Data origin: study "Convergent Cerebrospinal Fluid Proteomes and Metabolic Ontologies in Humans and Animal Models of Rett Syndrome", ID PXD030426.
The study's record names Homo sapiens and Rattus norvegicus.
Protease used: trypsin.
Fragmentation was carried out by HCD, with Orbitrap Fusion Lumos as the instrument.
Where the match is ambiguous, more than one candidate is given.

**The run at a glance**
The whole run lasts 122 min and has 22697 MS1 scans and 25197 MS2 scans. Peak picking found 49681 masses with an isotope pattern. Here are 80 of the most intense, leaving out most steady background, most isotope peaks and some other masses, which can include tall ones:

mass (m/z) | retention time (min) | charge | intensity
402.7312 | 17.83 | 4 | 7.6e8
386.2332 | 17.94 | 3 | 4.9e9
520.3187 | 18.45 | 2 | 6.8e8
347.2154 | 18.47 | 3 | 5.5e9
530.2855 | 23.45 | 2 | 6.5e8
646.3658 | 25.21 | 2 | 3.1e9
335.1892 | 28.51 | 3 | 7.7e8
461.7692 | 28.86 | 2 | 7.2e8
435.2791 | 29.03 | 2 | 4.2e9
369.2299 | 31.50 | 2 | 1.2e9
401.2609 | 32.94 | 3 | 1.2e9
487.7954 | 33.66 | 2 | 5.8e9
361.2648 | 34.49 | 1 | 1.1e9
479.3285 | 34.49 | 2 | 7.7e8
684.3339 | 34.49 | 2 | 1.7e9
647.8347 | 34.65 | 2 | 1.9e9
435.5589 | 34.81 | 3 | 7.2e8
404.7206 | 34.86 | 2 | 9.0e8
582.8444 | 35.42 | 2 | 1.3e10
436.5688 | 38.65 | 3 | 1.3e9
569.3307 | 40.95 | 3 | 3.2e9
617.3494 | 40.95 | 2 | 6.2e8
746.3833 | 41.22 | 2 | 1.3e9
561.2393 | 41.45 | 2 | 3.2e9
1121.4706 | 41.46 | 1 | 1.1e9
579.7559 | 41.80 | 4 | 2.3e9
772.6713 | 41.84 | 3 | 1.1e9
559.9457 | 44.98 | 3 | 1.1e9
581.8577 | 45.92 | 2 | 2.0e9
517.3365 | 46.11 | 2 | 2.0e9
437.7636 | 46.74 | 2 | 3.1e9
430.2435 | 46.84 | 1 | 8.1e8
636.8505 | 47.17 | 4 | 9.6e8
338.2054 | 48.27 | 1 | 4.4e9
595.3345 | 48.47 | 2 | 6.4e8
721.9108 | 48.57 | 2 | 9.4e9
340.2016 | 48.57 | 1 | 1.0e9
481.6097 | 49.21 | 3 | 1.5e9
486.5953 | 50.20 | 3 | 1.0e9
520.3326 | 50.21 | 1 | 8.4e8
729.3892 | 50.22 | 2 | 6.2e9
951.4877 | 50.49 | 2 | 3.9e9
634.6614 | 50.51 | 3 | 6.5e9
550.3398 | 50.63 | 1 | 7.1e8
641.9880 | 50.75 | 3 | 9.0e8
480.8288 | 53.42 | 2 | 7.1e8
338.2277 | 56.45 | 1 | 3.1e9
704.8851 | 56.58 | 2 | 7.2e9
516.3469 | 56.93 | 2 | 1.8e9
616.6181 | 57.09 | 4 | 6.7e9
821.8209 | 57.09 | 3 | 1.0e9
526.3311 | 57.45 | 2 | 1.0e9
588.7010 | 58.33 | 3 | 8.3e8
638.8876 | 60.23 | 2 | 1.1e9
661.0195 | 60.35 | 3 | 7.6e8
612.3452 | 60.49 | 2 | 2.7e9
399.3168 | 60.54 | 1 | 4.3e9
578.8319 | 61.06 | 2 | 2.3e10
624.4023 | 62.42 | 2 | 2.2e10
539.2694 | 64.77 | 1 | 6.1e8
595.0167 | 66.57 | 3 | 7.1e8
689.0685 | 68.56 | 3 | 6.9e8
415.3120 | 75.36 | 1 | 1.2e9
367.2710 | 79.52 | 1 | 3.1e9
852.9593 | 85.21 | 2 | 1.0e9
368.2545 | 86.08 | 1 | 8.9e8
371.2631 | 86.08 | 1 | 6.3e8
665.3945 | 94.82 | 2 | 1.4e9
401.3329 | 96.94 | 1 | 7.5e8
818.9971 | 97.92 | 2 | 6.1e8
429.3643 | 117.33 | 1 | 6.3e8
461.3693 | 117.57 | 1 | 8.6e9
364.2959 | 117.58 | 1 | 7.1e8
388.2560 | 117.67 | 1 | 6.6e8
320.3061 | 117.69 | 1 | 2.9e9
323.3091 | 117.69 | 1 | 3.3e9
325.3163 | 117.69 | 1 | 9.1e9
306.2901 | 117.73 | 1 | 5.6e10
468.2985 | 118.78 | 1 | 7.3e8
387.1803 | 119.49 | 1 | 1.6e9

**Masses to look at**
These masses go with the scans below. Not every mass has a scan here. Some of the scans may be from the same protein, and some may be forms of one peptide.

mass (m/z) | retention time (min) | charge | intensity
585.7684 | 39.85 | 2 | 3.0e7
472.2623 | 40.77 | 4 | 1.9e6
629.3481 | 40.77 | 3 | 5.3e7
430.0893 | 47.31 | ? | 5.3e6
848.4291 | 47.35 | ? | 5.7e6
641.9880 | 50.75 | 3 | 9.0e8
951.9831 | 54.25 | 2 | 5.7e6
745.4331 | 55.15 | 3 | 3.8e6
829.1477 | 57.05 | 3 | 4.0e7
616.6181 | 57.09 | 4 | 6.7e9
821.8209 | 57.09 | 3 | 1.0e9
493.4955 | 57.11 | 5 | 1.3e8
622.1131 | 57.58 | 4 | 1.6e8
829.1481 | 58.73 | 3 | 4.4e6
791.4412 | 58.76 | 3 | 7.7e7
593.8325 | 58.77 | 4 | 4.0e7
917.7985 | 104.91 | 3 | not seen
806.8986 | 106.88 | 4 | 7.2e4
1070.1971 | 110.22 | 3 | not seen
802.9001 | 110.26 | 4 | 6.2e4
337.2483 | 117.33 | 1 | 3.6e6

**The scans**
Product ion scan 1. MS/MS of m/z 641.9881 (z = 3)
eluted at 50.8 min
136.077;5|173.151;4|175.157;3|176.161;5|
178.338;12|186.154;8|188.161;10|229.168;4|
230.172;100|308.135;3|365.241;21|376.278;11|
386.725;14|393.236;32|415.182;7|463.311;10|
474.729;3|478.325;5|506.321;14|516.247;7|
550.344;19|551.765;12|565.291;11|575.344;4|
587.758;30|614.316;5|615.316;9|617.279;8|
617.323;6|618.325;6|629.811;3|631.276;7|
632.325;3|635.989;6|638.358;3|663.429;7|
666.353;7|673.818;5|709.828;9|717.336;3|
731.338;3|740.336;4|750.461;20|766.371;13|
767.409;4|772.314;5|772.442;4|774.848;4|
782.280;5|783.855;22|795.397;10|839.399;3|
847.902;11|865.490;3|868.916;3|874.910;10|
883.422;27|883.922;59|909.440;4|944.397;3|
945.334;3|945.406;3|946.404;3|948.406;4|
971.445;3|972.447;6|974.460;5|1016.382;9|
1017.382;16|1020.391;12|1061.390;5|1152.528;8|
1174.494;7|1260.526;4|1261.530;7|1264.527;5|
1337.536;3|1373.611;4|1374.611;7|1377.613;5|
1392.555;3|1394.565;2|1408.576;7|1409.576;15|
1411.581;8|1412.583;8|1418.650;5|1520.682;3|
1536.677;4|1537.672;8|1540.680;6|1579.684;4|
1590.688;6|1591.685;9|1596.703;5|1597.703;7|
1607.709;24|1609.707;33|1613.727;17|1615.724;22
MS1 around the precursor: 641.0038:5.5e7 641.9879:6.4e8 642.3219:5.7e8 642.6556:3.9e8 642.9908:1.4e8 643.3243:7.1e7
What each peak is: no assignments
Ranked matches: not identified

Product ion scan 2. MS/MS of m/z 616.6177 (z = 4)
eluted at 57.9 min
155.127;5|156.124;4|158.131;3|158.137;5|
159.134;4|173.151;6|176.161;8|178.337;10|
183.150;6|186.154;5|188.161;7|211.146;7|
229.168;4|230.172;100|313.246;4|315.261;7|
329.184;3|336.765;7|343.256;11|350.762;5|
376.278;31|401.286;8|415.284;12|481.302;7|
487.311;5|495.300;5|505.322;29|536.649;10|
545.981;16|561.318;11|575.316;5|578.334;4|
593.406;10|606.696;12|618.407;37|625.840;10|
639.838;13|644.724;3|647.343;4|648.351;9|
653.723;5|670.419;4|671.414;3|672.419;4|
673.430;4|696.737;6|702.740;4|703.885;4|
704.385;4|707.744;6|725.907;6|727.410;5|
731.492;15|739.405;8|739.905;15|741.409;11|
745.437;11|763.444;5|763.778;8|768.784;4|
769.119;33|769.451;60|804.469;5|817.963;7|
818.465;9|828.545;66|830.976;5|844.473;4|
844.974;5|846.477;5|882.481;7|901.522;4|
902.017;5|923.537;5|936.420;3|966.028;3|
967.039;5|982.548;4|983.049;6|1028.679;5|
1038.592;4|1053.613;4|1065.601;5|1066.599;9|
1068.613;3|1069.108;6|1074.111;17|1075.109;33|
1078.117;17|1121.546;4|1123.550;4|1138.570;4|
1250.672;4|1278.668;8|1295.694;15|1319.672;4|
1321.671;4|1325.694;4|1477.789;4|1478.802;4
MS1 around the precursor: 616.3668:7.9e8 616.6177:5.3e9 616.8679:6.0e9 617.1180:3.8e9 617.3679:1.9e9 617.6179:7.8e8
What each peak is: 376.278 (y1), 505.322 (y2), 618.407 (y3), 731.492 (y4), 828.545 (y5), 593.406 (y6(2+)), 817.963 (y9(2+)), 882.481 (y10(2+)), 707.744 (y11(3+)), 343.256 (b1), 350.762 (b2(2+)), 415.284 (b3(2+)), 495.300 (b4(2+)), 575.316 (b5(2+)), 1278.668 (b6), 639.838 (b6(2+)), 818.465 (b7(2+)), 545.981 (b7(3+)), 578.334 (b8(3+)), 923.537 (b9(2+)), 653.723 (b10(3+)), 696.737 (b11(3+)), 487.311 (y2-H2O), 315.261 (a1), 1250.672 (a6), 647.343 (internal K[TMT6plex]EC[Carbamidomethyl]), 230.172 (tag ion)
Ranked matches:
  [TMT6plex]-LK[TMT6plex]EC[Carbamidomethyl]C[Carbamidomethyl]EK[TMT6plex]PLLEK[TMT6plex] (confident)
Source protein: Albumin (ALB, P02768, Homo sapiens)

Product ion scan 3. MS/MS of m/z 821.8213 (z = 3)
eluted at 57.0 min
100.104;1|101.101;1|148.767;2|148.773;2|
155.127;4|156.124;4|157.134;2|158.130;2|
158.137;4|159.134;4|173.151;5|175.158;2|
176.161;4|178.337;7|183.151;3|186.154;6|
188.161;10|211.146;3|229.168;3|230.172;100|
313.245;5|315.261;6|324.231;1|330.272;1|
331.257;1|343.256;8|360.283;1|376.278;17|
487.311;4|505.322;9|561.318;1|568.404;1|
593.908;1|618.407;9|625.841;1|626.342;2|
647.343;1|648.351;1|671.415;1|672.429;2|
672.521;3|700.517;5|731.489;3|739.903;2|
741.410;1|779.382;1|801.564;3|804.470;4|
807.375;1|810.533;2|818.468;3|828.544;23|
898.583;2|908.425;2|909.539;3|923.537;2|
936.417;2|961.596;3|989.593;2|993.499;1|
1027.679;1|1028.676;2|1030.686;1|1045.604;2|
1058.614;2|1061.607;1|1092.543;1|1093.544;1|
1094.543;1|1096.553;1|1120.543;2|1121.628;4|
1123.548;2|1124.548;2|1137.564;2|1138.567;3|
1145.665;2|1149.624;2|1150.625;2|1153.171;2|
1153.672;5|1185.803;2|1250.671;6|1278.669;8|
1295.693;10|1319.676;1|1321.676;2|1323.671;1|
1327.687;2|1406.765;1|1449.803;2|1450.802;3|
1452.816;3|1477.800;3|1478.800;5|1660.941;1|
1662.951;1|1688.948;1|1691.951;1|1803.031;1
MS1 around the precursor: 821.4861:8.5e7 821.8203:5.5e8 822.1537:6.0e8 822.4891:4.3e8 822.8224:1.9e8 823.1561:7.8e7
Same neutral mass as scan 2, in a different charge state. The peaks in common include that scan's b6, b7(2+), b9(2+), y1, y2, y3, y4 and y5.
What each peak is: 376.278 (y1), 505.322 (y2), 618.407 (y3), 731.489 (y4), 828.544 (y5), 1185.803 (y6), 343.256 (b1), 700.517 (b2), 989.593 (b4), 1149.624 (b5), 1278.669 (b6), 818.468 (b7(2+)), 923.537 (b9(2+)), 487.311 (y2-H2O), 810.533 (y5-H2O), 315.261 (a1), 672.521 (a2), 801.564 (a3), 961.596 (a4), 1121.628 (a5), 1250.671 (a6), 324.231 (internal PLL), 568.404 (internal K[TMT6plex]PL), 647.343 (internal K[TMT6plex]EC[Carbamidomethyl]), 807.375 (internal K[TMT6plex]EC[Carbamidomethyl]C[Carbamidomethyl]), 230.172 (tag ion), 1150.625 (b5 iso1)
Ranked matches:
  [TMT6plex]-LK[TMT6plex]EC[Carbamidomethyl]C[Carbamidomethyl]EK[TMT6plex]PLLEK[TMT6plex] (confident)
Source protein: Albumin (ALB, P02768, Homo sapiens)

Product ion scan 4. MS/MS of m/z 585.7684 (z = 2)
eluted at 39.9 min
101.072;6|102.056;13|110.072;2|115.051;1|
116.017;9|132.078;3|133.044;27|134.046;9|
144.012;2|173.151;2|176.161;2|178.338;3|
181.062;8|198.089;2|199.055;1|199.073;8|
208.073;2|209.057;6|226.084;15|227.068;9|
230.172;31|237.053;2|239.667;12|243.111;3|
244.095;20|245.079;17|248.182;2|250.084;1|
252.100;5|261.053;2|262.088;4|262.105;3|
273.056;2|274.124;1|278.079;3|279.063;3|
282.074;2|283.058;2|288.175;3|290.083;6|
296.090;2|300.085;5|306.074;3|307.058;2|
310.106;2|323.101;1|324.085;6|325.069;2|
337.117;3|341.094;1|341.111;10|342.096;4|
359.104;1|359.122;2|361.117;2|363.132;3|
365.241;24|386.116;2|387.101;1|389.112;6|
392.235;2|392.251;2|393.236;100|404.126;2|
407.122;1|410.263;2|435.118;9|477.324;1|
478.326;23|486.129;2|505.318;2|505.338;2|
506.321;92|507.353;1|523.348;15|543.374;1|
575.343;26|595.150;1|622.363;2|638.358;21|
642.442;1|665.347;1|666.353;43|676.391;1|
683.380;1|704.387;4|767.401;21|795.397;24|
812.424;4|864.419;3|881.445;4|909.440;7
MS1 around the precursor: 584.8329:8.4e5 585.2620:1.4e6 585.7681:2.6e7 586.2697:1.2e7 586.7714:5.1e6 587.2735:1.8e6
What each peak is: 134.046 (y1), 262.105 (y2), 393.236 (b1), 506.321 (b2), 666.353 (b3), 795.397 (b4), 909.440 (b5), 244.095 (y2-H2O), 245.079 (y2-NH3), 359.122 (y3-NH3), 365.241 (a1), 478.326 (a2), 638.358 (a3), 767.401 (a4), 881.445 (a5), 243.111 (internal NQ), 262.088 (internal C[Carbamidomethyl]E-CO), 274.124 (internal IC[Carbamidomethyl]), 290.083 (internal C[Carbamidomethyl]E), 386.116 (internal C[Carbamidomethyl]EN-H2O), 404.126 (internal C[Carbamidomethyl]EN), 101.072 (immonium Q), 102.056 (immonium E), 133.044 (immonium C(cam)), 230.172 (tag ion)
Ranked matches:
  [TMT6plex]-YIC[Carbamidomethyl]ENQD (confident)
Source protein: Albumin (ALB, P02768, Homo sapiens)

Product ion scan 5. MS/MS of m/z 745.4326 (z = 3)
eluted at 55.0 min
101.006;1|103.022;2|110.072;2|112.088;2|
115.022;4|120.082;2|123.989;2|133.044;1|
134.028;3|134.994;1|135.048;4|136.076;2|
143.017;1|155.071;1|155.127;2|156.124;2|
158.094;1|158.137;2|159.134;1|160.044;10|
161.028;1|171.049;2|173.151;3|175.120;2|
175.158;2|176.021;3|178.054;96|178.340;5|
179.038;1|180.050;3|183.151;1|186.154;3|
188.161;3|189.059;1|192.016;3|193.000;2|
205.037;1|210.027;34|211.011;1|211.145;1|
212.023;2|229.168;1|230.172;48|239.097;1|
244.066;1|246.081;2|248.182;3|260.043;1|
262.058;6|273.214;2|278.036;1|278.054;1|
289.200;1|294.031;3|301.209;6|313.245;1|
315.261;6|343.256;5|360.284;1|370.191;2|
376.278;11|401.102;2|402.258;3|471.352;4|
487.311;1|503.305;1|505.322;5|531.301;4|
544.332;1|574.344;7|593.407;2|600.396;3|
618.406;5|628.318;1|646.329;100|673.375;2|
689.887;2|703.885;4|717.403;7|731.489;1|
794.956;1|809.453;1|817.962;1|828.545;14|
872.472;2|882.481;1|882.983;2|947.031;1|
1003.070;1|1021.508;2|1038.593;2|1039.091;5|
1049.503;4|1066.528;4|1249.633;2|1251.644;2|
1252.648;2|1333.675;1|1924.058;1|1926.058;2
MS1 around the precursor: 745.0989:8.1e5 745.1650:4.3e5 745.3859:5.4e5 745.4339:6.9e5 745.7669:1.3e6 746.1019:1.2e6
Compared with scan 2, the neutral mass is about 229.17 Da lighter. Recurring here: that scan's y1, y2, y3, y4, y5, y6(2+), y9(2+) and y10(2+). Shifted by that mass, divided by the ion's charge: that scan's b6 to 1049.503, b7(2+) to 703.885.
What each peak is: 376.278 (y1), 505.322 (y2), 618.406 (y3), 731.489 (y4), 828.545 (y5), 593.407 (y6(2+)), 817.962 (y9(2+)), 882.481 (y10(2+)), 471.352 (b2), 600.396 (b3), 1049.503 (b6), 703.885 (b7(2+)), 487.311 (y2-H2O), 809.453 (y9-NH3(2+)), 1021.508 (a6), 133.044 (immonium C(cam)), 230.172 (tag ion), 882.983 (y10(2+) iso1)
Ranked matches:
  LK[TMT6plex]EC[Carbamidomethyl]C[Carbamidomethyl]EK[TMT6plex]PLLEK[TMT6plex] (fairly confident)
Source protein: Albumin (ALB, P02768, Homo sapiens)

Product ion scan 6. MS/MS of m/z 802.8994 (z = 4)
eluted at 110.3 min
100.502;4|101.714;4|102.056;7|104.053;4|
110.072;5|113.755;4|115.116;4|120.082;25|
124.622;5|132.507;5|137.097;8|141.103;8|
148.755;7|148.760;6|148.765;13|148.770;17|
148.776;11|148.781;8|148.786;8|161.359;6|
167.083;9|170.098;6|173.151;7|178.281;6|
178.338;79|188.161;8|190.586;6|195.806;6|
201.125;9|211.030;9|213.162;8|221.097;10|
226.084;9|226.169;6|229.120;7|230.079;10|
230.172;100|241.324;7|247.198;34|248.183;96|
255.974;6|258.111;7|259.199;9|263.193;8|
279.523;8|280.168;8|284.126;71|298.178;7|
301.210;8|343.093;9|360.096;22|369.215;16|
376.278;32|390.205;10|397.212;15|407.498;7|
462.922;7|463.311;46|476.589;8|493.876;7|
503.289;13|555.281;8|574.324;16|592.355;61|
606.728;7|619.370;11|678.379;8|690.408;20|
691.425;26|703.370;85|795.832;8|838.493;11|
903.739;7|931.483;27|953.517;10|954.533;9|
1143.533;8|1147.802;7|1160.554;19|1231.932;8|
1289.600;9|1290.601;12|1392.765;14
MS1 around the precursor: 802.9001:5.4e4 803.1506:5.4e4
What each peak is: 376.278 (y1), 463.311 (y2), 592.355 (y3), 691.425 (y4), 838.493 (y5), 953.517 (y6), 1392.765 (y11), 390.205 (b1), 503.289 (b2), 574.324 (b3), 703.370 (b4), 931.483 (b6), 1160.554 (b8), 1289.600 (b9), 1143.533 (b8-NH3), 258.111 (internal AAD), 280.168 (internal LPS-H2O), 284.126 (internal PAD), 298.178 (internal LPS), 369.215 (internal PSLA), 397.212 (internal PADL), 555.281 (internal PSLAAD), 102.056 (immonium E), 104.053 (immonium M), 120.082 (immonium F), 230.172 (tag ion), 1290.601 (b9 iso1)
Ranked matches:
  [TMT6plex]-C[Carbamidomethyl]IAEVENDEMPADLPSLAADFVESK[TMT6plex] (confident)
Source protein: Albumin (ALB, P02768, Homo sapiens)

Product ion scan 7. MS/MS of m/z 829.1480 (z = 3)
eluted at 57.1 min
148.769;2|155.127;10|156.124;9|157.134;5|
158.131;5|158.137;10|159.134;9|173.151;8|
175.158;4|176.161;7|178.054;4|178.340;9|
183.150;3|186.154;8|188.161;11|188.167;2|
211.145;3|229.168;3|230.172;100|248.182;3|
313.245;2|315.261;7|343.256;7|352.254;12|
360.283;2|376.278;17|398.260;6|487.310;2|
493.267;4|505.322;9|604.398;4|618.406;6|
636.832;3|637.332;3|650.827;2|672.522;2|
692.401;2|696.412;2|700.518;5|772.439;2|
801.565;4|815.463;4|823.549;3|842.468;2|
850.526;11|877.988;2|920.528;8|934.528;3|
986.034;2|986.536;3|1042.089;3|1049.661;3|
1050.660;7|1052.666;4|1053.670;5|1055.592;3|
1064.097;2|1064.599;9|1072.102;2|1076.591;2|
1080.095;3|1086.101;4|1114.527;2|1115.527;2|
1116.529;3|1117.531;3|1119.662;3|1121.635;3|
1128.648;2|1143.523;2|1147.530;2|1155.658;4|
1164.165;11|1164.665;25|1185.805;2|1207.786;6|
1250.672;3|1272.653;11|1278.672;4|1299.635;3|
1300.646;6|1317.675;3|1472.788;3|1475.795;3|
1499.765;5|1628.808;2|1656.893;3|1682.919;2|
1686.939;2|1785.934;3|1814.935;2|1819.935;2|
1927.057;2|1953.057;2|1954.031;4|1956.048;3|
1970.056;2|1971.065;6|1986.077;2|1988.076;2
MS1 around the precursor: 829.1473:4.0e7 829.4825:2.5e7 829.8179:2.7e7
Compared with scan 3, the neutral mass is about 21.98 Da heavier. Shared peaks include that scan's b1, b2, y1, y2, y3 and y6. Moved by the same mass, divided by the ion's charge: scan 3's b6 to 1300.646, b9(2+) to 934.528.
What each peak is: 376.278 (y1), 505.322 (y2), 618.406 (y3), 1185.805 (y6), 1656.893 (y9), 1785.934 (y10), 1072.102 (y11(2+)), 343.256 (b1), 700.518 (b2), 1300.646 (b6), 650.827 (b6(2+)), 877.988 (b8(2+)), 934.528 (b9(2+)), 1055.592 (b11(2+)), 487.310 (y2-H2O), 315.261 (a1), 672.522 (a2), 801.565 (a3), 1272.653 (a6), 230.172 (tag ion)
Ranked matches:
  [TMT6plex]-LK[TMT6plex]EC[Carbamidomethyl]C[Carbamidomethyl]EK[TMT6plex]PLLEK[TMT6plex] with a sodium ion in place of a proton (+21.982 Da); the site is not settled (fairly confident)
Source protein: Albumin (ALB, P02768, Homo sapiens)

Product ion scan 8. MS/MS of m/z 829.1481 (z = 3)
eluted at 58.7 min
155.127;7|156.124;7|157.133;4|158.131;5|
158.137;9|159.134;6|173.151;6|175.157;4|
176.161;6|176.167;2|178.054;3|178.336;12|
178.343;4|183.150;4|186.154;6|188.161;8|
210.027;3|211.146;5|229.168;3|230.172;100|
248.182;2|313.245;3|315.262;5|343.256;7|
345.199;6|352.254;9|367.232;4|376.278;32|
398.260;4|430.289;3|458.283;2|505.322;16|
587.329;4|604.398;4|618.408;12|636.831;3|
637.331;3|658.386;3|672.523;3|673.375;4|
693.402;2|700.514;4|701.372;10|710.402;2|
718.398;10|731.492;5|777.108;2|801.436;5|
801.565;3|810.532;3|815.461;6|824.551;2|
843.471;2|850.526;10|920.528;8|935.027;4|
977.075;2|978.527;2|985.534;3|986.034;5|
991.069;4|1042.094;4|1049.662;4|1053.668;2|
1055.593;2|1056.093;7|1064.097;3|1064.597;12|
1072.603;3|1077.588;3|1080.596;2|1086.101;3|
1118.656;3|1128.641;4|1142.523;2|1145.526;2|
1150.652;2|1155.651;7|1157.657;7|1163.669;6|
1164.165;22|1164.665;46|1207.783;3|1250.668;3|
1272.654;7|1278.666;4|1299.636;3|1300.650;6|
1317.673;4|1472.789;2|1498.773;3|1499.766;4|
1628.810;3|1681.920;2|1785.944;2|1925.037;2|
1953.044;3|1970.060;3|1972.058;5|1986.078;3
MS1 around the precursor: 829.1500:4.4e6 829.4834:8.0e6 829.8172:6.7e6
What each peak is: no assignments
Ranked matches: unknown

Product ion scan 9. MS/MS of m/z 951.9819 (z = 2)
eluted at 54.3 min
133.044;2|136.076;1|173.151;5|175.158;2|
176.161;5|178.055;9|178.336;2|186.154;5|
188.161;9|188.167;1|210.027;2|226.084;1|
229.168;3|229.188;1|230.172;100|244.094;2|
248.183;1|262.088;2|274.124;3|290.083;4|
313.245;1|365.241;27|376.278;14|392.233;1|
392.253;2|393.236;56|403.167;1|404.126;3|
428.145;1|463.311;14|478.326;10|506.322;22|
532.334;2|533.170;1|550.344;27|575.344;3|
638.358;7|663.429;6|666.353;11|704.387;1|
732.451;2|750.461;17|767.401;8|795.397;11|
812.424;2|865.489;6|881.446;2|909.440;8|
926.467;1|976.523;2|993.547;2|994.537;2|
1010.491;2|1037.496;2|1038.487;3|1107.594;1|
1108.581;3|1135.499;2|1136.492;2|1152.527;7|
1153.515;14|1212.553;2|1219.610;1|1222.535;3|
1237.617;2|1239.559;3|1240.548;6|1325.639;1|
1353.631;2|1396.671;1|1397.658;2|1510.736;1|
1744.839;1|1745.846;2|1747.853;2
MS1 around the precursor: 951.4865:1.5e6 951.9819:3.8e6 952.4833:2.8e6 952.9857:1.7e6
Relative to scan 4, the neutral mass is about 732.43 Da heavier. Shared peaks include that scan's b1, b2, b3, b4 and b5. Shifted by that mass: that scan's y2 to 994.537 (y7 here).
What each peak is: 376.278 (y1), 463.311 (y2), 550.344 (y3), 663.429 (y4), 750.461 (y5), 865.489 (y6), 994.537 (y7), 1108.581 (y8), 1237.617 (y9), 1397.658 (y10), 1510.736 (y11), 393.236 (b1), 506.322 (b2), 666.353 (b3), 795.397 (b4), 909.440 (b5), 1038.487 (b6), 1153.515 (b7), 1240.548 (b8), 1353.631 (b9), 532.334 (y3-H2O), 732.451 (y5-H2O), 976.523 (y7-H2O), 1219.610 (y9-H2O), 1135.499 (b7-H2O), 1136.492 (b7-NH3), 1222.535 (b8-H2O), 365.241 (a1), 478.326 (a2), 638.358 (a3), 767.401 (a4), 881.446 (a5), 1010.491 (a6), 1212.553 (a8), 1325.639 (a9), 226.084 (internal EN-H2O), 244.094 (internal EN), 262.088 (internal C[Carbamidomethyl]E-CO), 274.124 (internal IC[Carbamidomethyl]), 290.083 (internal C[Carbamidomethyl]E), 403.167 (internal IC[Carbamidomethyl]E), 404.126 (internal C[Carbamidomethyl]EN), 533.170 (internal C[Carbamidomethyl]ENQ[Deamidated]), 133.044 (immonium C(cam)), 136.076 (immonium Y), 230.172 (tag ion)
Ranked matches:
  [TMT6plex]-YIC[Carbamidomethyl]ENQ[Deamidated]DSISSK[TMT6plex] (fairly confident)
  [TMT6plex]-YIC[Carbamidomethyl]EN[Deamidated]QDSISSK[TMT6plex] (doubtful)
Source protein: Albumin (ALB, P02768, Homo sapiens)

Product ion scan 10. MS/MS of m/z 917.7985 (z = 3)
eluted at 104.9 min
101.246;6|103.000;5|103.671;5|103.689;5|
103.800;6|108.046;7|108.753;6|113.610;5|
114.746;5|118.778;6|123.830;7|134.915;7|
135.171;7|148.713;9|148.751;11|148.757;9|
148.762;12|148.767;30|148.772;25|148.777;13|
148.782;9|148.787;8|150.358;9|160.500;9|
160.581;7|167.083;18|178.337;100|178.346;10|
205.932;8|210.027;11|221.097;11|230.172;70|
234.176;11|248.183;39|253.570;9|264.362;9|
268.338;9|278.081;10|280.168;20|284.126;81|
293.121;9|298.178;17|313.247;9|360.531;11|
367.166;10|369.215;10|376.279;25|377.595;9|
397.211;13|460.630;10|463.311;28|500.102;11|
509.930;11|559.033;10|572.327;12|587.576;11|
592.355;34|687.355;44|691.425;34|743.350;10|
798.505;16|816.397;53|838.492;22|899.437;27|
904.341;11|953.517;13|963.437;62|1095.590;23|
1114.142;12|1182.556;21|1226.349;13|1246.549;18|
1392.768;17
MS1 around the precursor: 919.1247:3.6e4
Compared with scan 6, this peptide measures about 457.19 Da lighter. Recurring here: that scan's y1, y2, y3, y4, y5, y6 and y11.
What each peak is: 376.279 (y1), 463.311 (y2), 592.355 (y3), 691.425 (y4), 838.492 (y5), 953.517 (y6), 1095.590 (y8), 1392.768 (y11), 572.327 (b3), 687.355 (b4), 816.397 (b5), 963.437 (b6), 1246.549 (b9), 899.437 (b6-CH4SO), 1182.556 (b9-CH4SO), 280.168 (internal LPS-H2O), 284.126 (internal PAD), 298.178 (internal LPS), 369.215 (internal PSLA), 397.211 (internal PADL), 230.172 (tag ion)
Ranked matches:
  [TMT6plex]-VENDEM[Oxidation]PADLPSLAADFVESK[TMT6plex] (confident)
Source protein: Albumin (ALB, P02768, Homo sapiens)

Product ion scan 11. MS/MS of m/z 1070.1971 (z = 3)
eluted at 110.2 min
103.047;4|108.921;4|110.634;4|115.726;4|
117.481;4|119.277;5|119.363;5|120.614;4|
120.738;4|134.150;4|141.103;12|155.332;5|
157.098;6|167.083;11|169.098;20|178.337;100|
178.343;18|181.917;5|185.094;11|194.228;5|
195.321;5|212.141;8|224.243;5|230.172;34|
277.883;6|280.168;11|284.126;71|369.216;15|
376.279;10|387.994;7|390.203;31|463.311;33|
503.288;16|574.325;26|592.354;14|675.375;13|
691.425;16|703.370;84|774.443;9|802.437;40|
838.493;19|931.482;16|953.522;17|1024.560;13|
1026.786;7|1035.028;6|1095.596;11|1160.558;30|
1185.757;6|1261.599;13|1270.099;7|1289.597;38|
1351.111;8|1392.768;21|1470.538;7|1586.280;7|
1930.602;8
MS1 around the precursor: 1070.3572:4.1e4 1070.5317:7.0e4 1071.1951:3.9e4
Same neutral mass as scan 6, at another charge and at about the same time. Recurring here: scan 6's b9, y1, y2, y3, y4, y5, y6 and y11.
What each peak is: 376.279 (y1), 463.311 (y2), 592.354 (y3), 691.425 (y4), 838.493 (y5), 953.522 (y6), 1024.560 (y7), 1095.596 (y8), 1392.768 (y11), 390.203 (b1), 503.288 (b2), 574.325 (b3), 703.370 (b4), 802.437 (b5), 931.482 (b6), 1160.558 (b8), 1289.597 (b9), 675.375 (a4), 774.443 (a5), 1261.599 (a9), 141.103 (internal PA-CO), 157.098 (internal PS-CO), 167.083 (internal PS-H2O), 169.098 (internal PA), 185.094 (internal PS), 284.126 (internal PAD), 369.216 (internal PSLA), 230.172 (tag ion)
Ranked matches:
  [TMT6plex]-C[Carbamidomethyl]IAEVENDEMPADLPSLAADFVESK[TMT6plex] (confident)
Source protein: Albumin (ALB, P02768, Homo sapiens)

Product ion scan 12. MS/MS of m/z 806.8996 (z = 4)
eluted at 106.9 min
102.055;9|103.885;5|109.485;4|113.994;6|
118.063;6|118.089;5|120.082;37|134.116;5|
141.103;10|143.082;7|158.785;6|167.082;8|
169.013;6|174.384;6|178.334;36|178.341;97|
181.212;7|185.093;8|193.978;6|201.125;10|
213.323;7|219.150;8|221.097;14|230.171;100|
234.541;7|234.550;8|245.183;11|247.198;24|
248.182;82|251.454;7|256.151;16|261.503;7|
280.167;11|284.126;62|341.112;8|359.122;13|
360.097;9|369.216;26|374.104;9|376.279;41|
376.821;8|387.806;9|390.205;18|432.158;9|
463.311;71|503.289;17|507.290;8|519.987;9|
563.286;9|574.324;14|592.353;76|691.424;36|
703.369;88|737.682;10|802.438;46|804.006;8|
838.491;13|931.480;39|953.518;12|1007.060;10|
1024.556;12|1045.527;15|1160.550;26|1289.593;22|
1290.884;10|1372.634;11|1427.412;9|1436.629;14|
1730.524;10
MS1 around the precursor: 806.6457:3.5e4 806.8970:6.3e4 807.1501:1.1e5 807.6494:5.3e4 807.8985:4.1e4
Relative to scan 11, the neutral mass is about 16.00 Da heavier. Recurring here: scan 11's b9, y1, y2, y3, y4, y5, y6 and y7.
What each peak is: 376.279 (y1), 463.311 (y2), 592.353 (y3), 691.424 (y4), 838.491 (y5), 953.518 (y6), 1024.556 (y7), 390.205 (b1), 503.289 (b2), 574.324 (b3), 703.369 (b4), 802.438 (b5), 931.480 (b6), 1045.527 (b7), 1160.550 (b8), 1289.593 (b9), 1436.629 (b10), 1372.634 (b10-CH4SO), 143.082 (internal AA), 167.082 (internal PS-H2O), 185.093 (internal PS), 201.125 (internal SL), 284.126 (internal PAD), 341.112 (internal END-H2O), 359.122 (internal END), 369.216 (internal PSLA), 102.055 (immonium E), 120.082 (immonium F), 230.171 (tag ion)
Ranked matches:
  [TMT6plex]-C[Carbamidomethyl]IAEVENDEM[Oxidation]PADLPSLAADFVESK[TMT6plex] (fairly confident)
Source protein: Albumin (ALB, P02768, Homo sapiens)

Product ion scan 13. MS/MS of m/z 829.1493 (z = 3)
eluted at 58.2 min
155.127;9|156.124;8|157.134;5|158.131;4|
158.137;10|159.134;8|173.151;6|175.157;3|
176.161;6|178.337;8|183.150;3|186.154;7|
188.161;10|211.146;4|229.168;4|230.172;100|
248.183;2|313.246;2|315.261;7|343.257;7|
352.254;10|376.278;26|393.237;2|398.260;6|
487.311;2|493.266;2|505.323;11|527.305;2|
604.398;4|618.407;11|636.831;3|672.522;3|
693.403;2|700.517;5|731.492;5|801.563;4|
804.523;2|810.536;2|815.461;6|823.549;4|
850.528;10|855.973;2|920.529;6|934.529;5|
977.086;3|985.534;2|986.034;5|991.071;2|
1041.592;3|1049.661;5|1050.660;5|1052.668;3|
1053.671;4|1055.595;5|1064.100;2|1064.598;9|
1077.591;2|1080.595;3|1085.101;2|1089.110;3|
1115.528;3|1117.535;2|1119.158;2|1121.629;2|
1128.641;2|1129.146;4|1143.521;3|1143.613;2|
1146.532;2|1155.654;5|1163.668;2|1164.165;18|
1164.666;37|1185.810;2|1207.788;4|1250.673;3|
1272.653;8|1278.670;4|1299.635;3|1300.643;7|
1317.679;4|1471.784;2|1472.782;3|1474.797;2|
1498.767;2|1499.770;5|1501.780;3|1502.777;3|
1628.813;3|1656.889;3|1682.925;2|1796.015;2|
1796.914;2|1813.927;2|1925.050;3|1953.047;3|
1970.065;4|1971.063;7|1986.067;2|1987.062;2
What each peak is: no assignments
Ranked matches: no peptide assigned

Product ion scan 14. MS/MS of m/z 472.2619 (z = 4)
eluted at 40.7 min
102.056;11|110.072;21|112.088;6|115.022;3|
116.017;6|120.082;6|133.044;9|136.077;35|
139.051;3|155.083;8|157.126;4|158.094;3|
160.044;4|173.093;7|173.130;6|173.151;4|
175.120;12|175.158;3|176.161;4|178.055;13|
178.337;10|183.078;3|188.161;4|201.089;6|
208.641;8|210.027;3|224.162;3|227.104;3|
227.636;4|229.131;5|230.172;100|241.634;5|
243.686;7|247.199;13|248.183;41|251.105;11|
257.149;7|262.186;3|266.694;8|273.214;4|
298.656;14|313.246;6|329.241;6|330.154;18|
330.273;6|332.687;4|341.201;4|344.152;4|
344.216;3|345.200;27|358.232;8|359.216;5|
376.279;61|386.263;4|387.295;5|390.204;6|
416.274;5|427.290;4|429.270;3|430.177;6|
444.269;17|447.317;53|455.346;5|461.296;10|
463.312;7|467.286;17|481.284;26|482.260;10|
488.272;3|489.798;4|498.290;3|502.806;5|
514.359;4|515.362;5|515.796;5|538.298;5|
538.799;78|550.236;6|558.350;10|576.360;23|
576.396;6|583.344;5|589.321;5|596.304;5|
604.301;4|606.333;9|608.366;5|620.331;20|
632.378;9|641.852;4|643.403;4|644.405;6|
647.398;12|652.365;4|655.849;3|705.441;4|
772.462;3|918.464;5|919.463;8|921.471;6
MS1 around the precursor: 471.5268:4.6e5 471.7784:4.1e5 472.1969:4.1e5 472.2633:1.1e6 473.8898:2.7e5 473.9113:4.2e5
What each peak is: 376.279 (y1), 447.317 (y2), 224.162 (y2(2+)), 576.360 (y3), 647.398 (y4), 345.200 (b1), 444.269 (b2), 604.301 (b3), 481.284 (b4(2+)), 538.799 (b5(2+)), 620.331 (b6(2+)), 655.849 (b7(2+)), 558.350 (y3-H2O), 416.274 (a2), 102.056 (immonium E), 133.044 (immonium C(cam)), 136.077 (immonium Y), 230.172 (tag ion)
Ranked matches:
  [TMT6plex]-DVC[Carbamidomethyl]K[TMT6plex]N[Deamidated]YAEAK[TMT6plex] (confident)
Source protein: Albumin (ALB, P02768, Homo sapiens)

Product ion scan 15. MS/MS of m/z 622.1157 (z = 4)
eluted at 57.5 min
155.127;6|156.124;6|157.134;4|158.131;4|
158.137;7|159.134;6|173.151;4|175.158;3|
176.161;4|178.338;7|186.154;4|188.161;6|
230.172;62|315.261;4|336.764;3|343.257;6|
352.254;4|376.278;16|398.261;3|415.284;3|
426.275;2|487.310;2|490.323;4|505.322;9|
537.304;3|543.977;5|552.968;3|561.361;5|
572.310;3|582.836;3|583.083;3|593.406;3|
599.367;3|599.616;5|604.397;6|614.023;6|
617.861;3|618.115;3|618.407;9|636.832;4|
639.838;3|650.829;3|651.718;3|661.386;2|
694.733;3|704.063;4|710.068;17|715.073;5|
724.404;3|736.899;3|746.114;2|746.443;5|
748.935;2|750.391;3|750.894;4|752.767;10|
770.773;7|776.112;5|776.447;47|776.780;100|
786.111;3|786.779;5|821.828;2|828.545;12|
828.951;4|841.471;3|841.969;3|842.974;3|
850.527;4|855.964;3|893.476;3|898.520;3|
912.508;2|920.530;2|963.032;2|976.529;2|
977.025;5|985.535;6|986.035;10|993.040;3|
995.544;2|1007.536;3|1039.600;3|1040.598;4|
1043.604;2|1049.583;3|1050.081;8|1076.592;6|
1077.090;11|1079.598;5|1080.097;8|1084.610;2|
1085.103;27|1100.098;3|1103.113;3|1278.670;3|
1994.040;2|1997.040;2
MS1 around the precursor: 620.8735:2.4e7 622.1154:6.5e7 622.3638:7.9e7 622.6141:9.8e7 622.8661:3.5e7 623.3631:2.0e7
What each peak is: 376.278 (y1), 505.322 (y2), 618.407 (y3), 828.545 (y5), 593.406 (y6(2+)), 748.935 (y8(2+)), 828.951 (y9(2+)), 552.968 (y9(3+)), 893.476 (y10(2+)), 715.073 (y11(3+)), 343.257 (b1), 415.284 (b3(2+)), 650.829 (b6(2+)), 704.063 (b11(3+)), 487.310 (y2-H2O), 315.261 (a1), 617.861 (prec-NH3(4+)), 230.172 (tag ion), 618.115 (prec-NH3(4+) iso1)
Ranked matches:
  [TMT6plex]-LK[TMT6plex]EC[Carbamidomethyl]C[Carbamidomethyl]EK[TMT6plex]PLLEK[TMT6plex], carrying a sodium ion in place of a proton (+21.982 Da) at an undetermined site (tentative)
Source protein: Albumin (ALB, P02768, Homo sapiens), if the peptide is right

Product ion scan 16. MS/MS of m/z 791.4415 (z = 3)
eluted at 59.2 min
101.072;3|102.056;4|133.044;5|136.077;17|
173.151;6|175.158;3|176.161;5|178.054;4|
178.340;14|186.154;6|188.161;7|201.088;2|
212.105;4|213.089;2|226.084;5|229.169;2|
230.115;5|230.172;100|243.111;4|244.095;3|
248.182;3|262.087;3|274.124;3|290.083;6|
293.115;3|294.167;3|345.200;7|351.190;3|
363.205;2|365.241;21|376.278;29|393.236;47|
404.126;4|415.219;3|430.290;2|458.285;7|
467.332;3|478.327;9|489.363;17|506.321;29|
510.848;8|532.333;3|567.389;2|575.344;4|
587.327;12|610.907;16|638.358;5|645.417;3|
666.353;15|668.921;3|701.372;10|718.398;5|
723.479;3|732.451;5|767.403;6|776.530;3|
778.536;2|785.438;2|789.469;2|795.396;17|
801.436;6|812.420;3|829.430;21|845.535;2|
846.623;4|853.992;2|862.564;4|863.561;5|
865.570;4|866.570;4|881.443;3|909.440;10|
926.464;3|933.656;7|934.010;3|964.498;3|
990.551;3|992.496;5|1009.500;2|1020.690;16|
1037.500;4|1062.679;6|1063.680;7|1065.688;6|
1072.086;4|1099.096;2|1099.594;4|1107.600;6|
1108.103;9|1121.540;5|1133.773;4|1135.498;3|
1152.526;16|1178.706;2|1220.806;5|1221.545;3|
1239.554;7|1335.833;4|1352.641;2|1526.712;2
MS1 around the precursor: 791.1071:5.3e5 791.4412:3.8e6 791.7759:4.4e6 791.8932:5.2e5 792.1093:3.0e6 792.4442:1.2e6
Against scan 4, the neutral mass is about 1201.78 Da heavier. Shared peaks include that scan's b1, b2, b3, b4 and b5. Moved by the same mass: scan 4's y1 to 1335.833 (y8 here).
What each peak is: 376.278 (y1), 489.363 (y2), 846.623 (y3), 933.656 (y4), 467.332 (y4(2+)), 1020.690 (y5), 510.848 (y5(2+)), 1133.773 (y6), 567.389 (y6(2+)), 1220.806 (y7), 610.907 (y7(2+)), 1335.833 (y8), 732.451 (y9(2+)), 789.469 (y10(2+)), 853.992 (y11(2+)), 934.010 (y12(2+)), 990.551 (y13(2+)), 393.236 (b1), 506.321 (b2), 666.353 (b3), 795.396 (b4), 909.440 (b5), 1037.500 (b6), 1152.526 (b7), 1239.554 (b8), 1352.641 (b9), 1526.712 (b11), 1135.498 (b7-NH3), 1221.545 (b8-H2O), 365.241 (a1), 478.327 (a2), 638.358 (a3), 767.403 (a4), 881.443 (a5), 1009.500 (a6), 785.438 (prec-H2O(3+)), 226.084 (internal EN-H2O), 243.111 (internal NQ), 244.095 (internal EN), 262.087 (internal C[Carbamidomethyl]E-CO), 274.124 (internal IC[Carbamidomethyl]), 290.083 (internal C[Carbamidomethyl]E), 404.126 (internal C[Carbamidomethyl]EN), 532.333 (internal SSK[TMT6plex]), 645.417 (internal ISSK[TMT6plex]), 101.072 (immonium Q), 102.056 (immonium E), 133.044 (immonium C(cam)), 136.077 (immonium Y), 230.172 (tag ion)
Ranked matches:
  [TMT6plex]-YIC[Carbamidomethyl]ENQDSISSK[TMT6plex]LK[TMT6plex] (confident)
Source protein: Albumin (ALB, P02768, Homo sapiens)

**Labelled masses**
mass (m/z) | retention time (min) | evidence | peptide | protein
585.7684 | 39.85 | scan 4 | [TMT6plex]-YIC[Carbamidomethyl]ENQD | ALB
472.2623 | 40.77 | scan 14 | [TMT6plex]-DVC[Carbamidomethyl]K[TMT6plex]N[Deamidated]YAEAK[TMT6plex] | ALB
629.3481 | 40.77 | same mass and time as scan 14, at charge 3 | [TMT6plex]-DVC[Carbamidomethyl]K[TMT6plex]N[Deamidated]YAEAK[TMT6plex] | ALB
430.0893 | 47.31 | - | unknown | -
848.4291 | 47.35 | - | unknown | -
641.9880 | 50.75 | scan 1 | unknown | -
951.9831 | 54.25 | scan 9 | [TMT6plex]-YIC[Carbamidomethyl]ENQ[Deamidated]DSISSK[TMT6plex] (site uncertain) | ALB
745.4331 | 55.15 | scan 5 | LK[TMT6plex]EC[Carbamidomethyl]C[Carbamidomethyl]EK[TMT6plex]PLLEK[TMT6plex] | ALB
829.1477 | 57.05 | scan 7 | [TMT6plex]-LK[TMT6plex]EC[Carbamidomethyl]C[Carbamidomethyl]EK[TMT6plex]PLLEK[TMT6plex] plus a sodium ion in place of a proton (+21.982 Da), site not determined | ALB
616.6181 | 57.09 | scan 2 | [TMT6plex]-LK[TMT6plex]EC[Carbamidomethyl]C[Carbamidomethyl]EK[TMT6plex]PLLEK[TMT6plex] | ALB
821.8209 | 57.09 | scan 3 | [TMT6plex]-LK[TMT6plex]EC[Carbamidomethyl]C[Carbamidomethyl]EK[TMT6plex]PLLEK[TMT6plex] | ALB
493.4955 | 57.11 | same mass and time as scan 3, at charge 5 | [TMT6plex]-LK[TMT6plex]EC[Carbamidomethyl]C[Carbamidomethyl]EK[TMT6plex]PLLEK[TMT6plex] | ALB
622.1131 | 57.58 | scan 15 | [TMT6plex]-LK[TMT6plex]EC[Carbamidomethyl]C[Carbamidomethyl]EK[TMT6plex]PLLEK[TMT6plex] and a sodium ion in place of a proton (+21.982 Da), position not fixed by the fragments (only a guess) | ALB, if the peptide is right
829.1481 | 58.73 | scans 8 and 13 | unknown | -
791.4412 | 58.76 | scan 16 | [TMT6plex]-YIC[Carbamidomethyl]ENQDSISSK[TMT6plex]LK[TMT6plex] | ALB
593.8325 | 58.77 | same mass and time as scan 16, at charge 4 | [TMT6plex]-YIC[Carbamidomethyl]ENQDSISSK[TMT6plex]LK[TMT6plex] | ALB
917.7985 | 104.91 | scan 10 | [TMT6plex]-VENDEM[Oxidation]PADLPSLAADFVESK[TMT6plex] | ALB
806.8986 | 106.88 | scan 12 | [TMT6plex]-C[Carbamidomethyl]IAEVENDEM[Oxidation]PADLPSLAADFVESK[TMT6plex] | ALB
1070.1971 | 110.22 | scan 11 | [TMT6plex]-C[Carbamidomethyl]IAEVENDEMPADLPSLAADFVESK[TMT6plex] | ALB
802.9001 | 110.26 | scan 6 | [TMT6plex]-C[Carbamidomethyl]IAEVENDEMPADLPSLAADFVESK[TMT6plex] | ALB
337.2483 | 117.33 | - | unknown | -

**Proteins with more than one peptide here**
- Scans 2, 3, 4, 5, 6, 7, 9, 10, 11, 12, 14 and 16: 7 peptides of Albumin (ALB, P02768, Homo sapiens). These scans cover residues 287-310 and 313-347 of its 609 residues. Scan 15 may belong here too.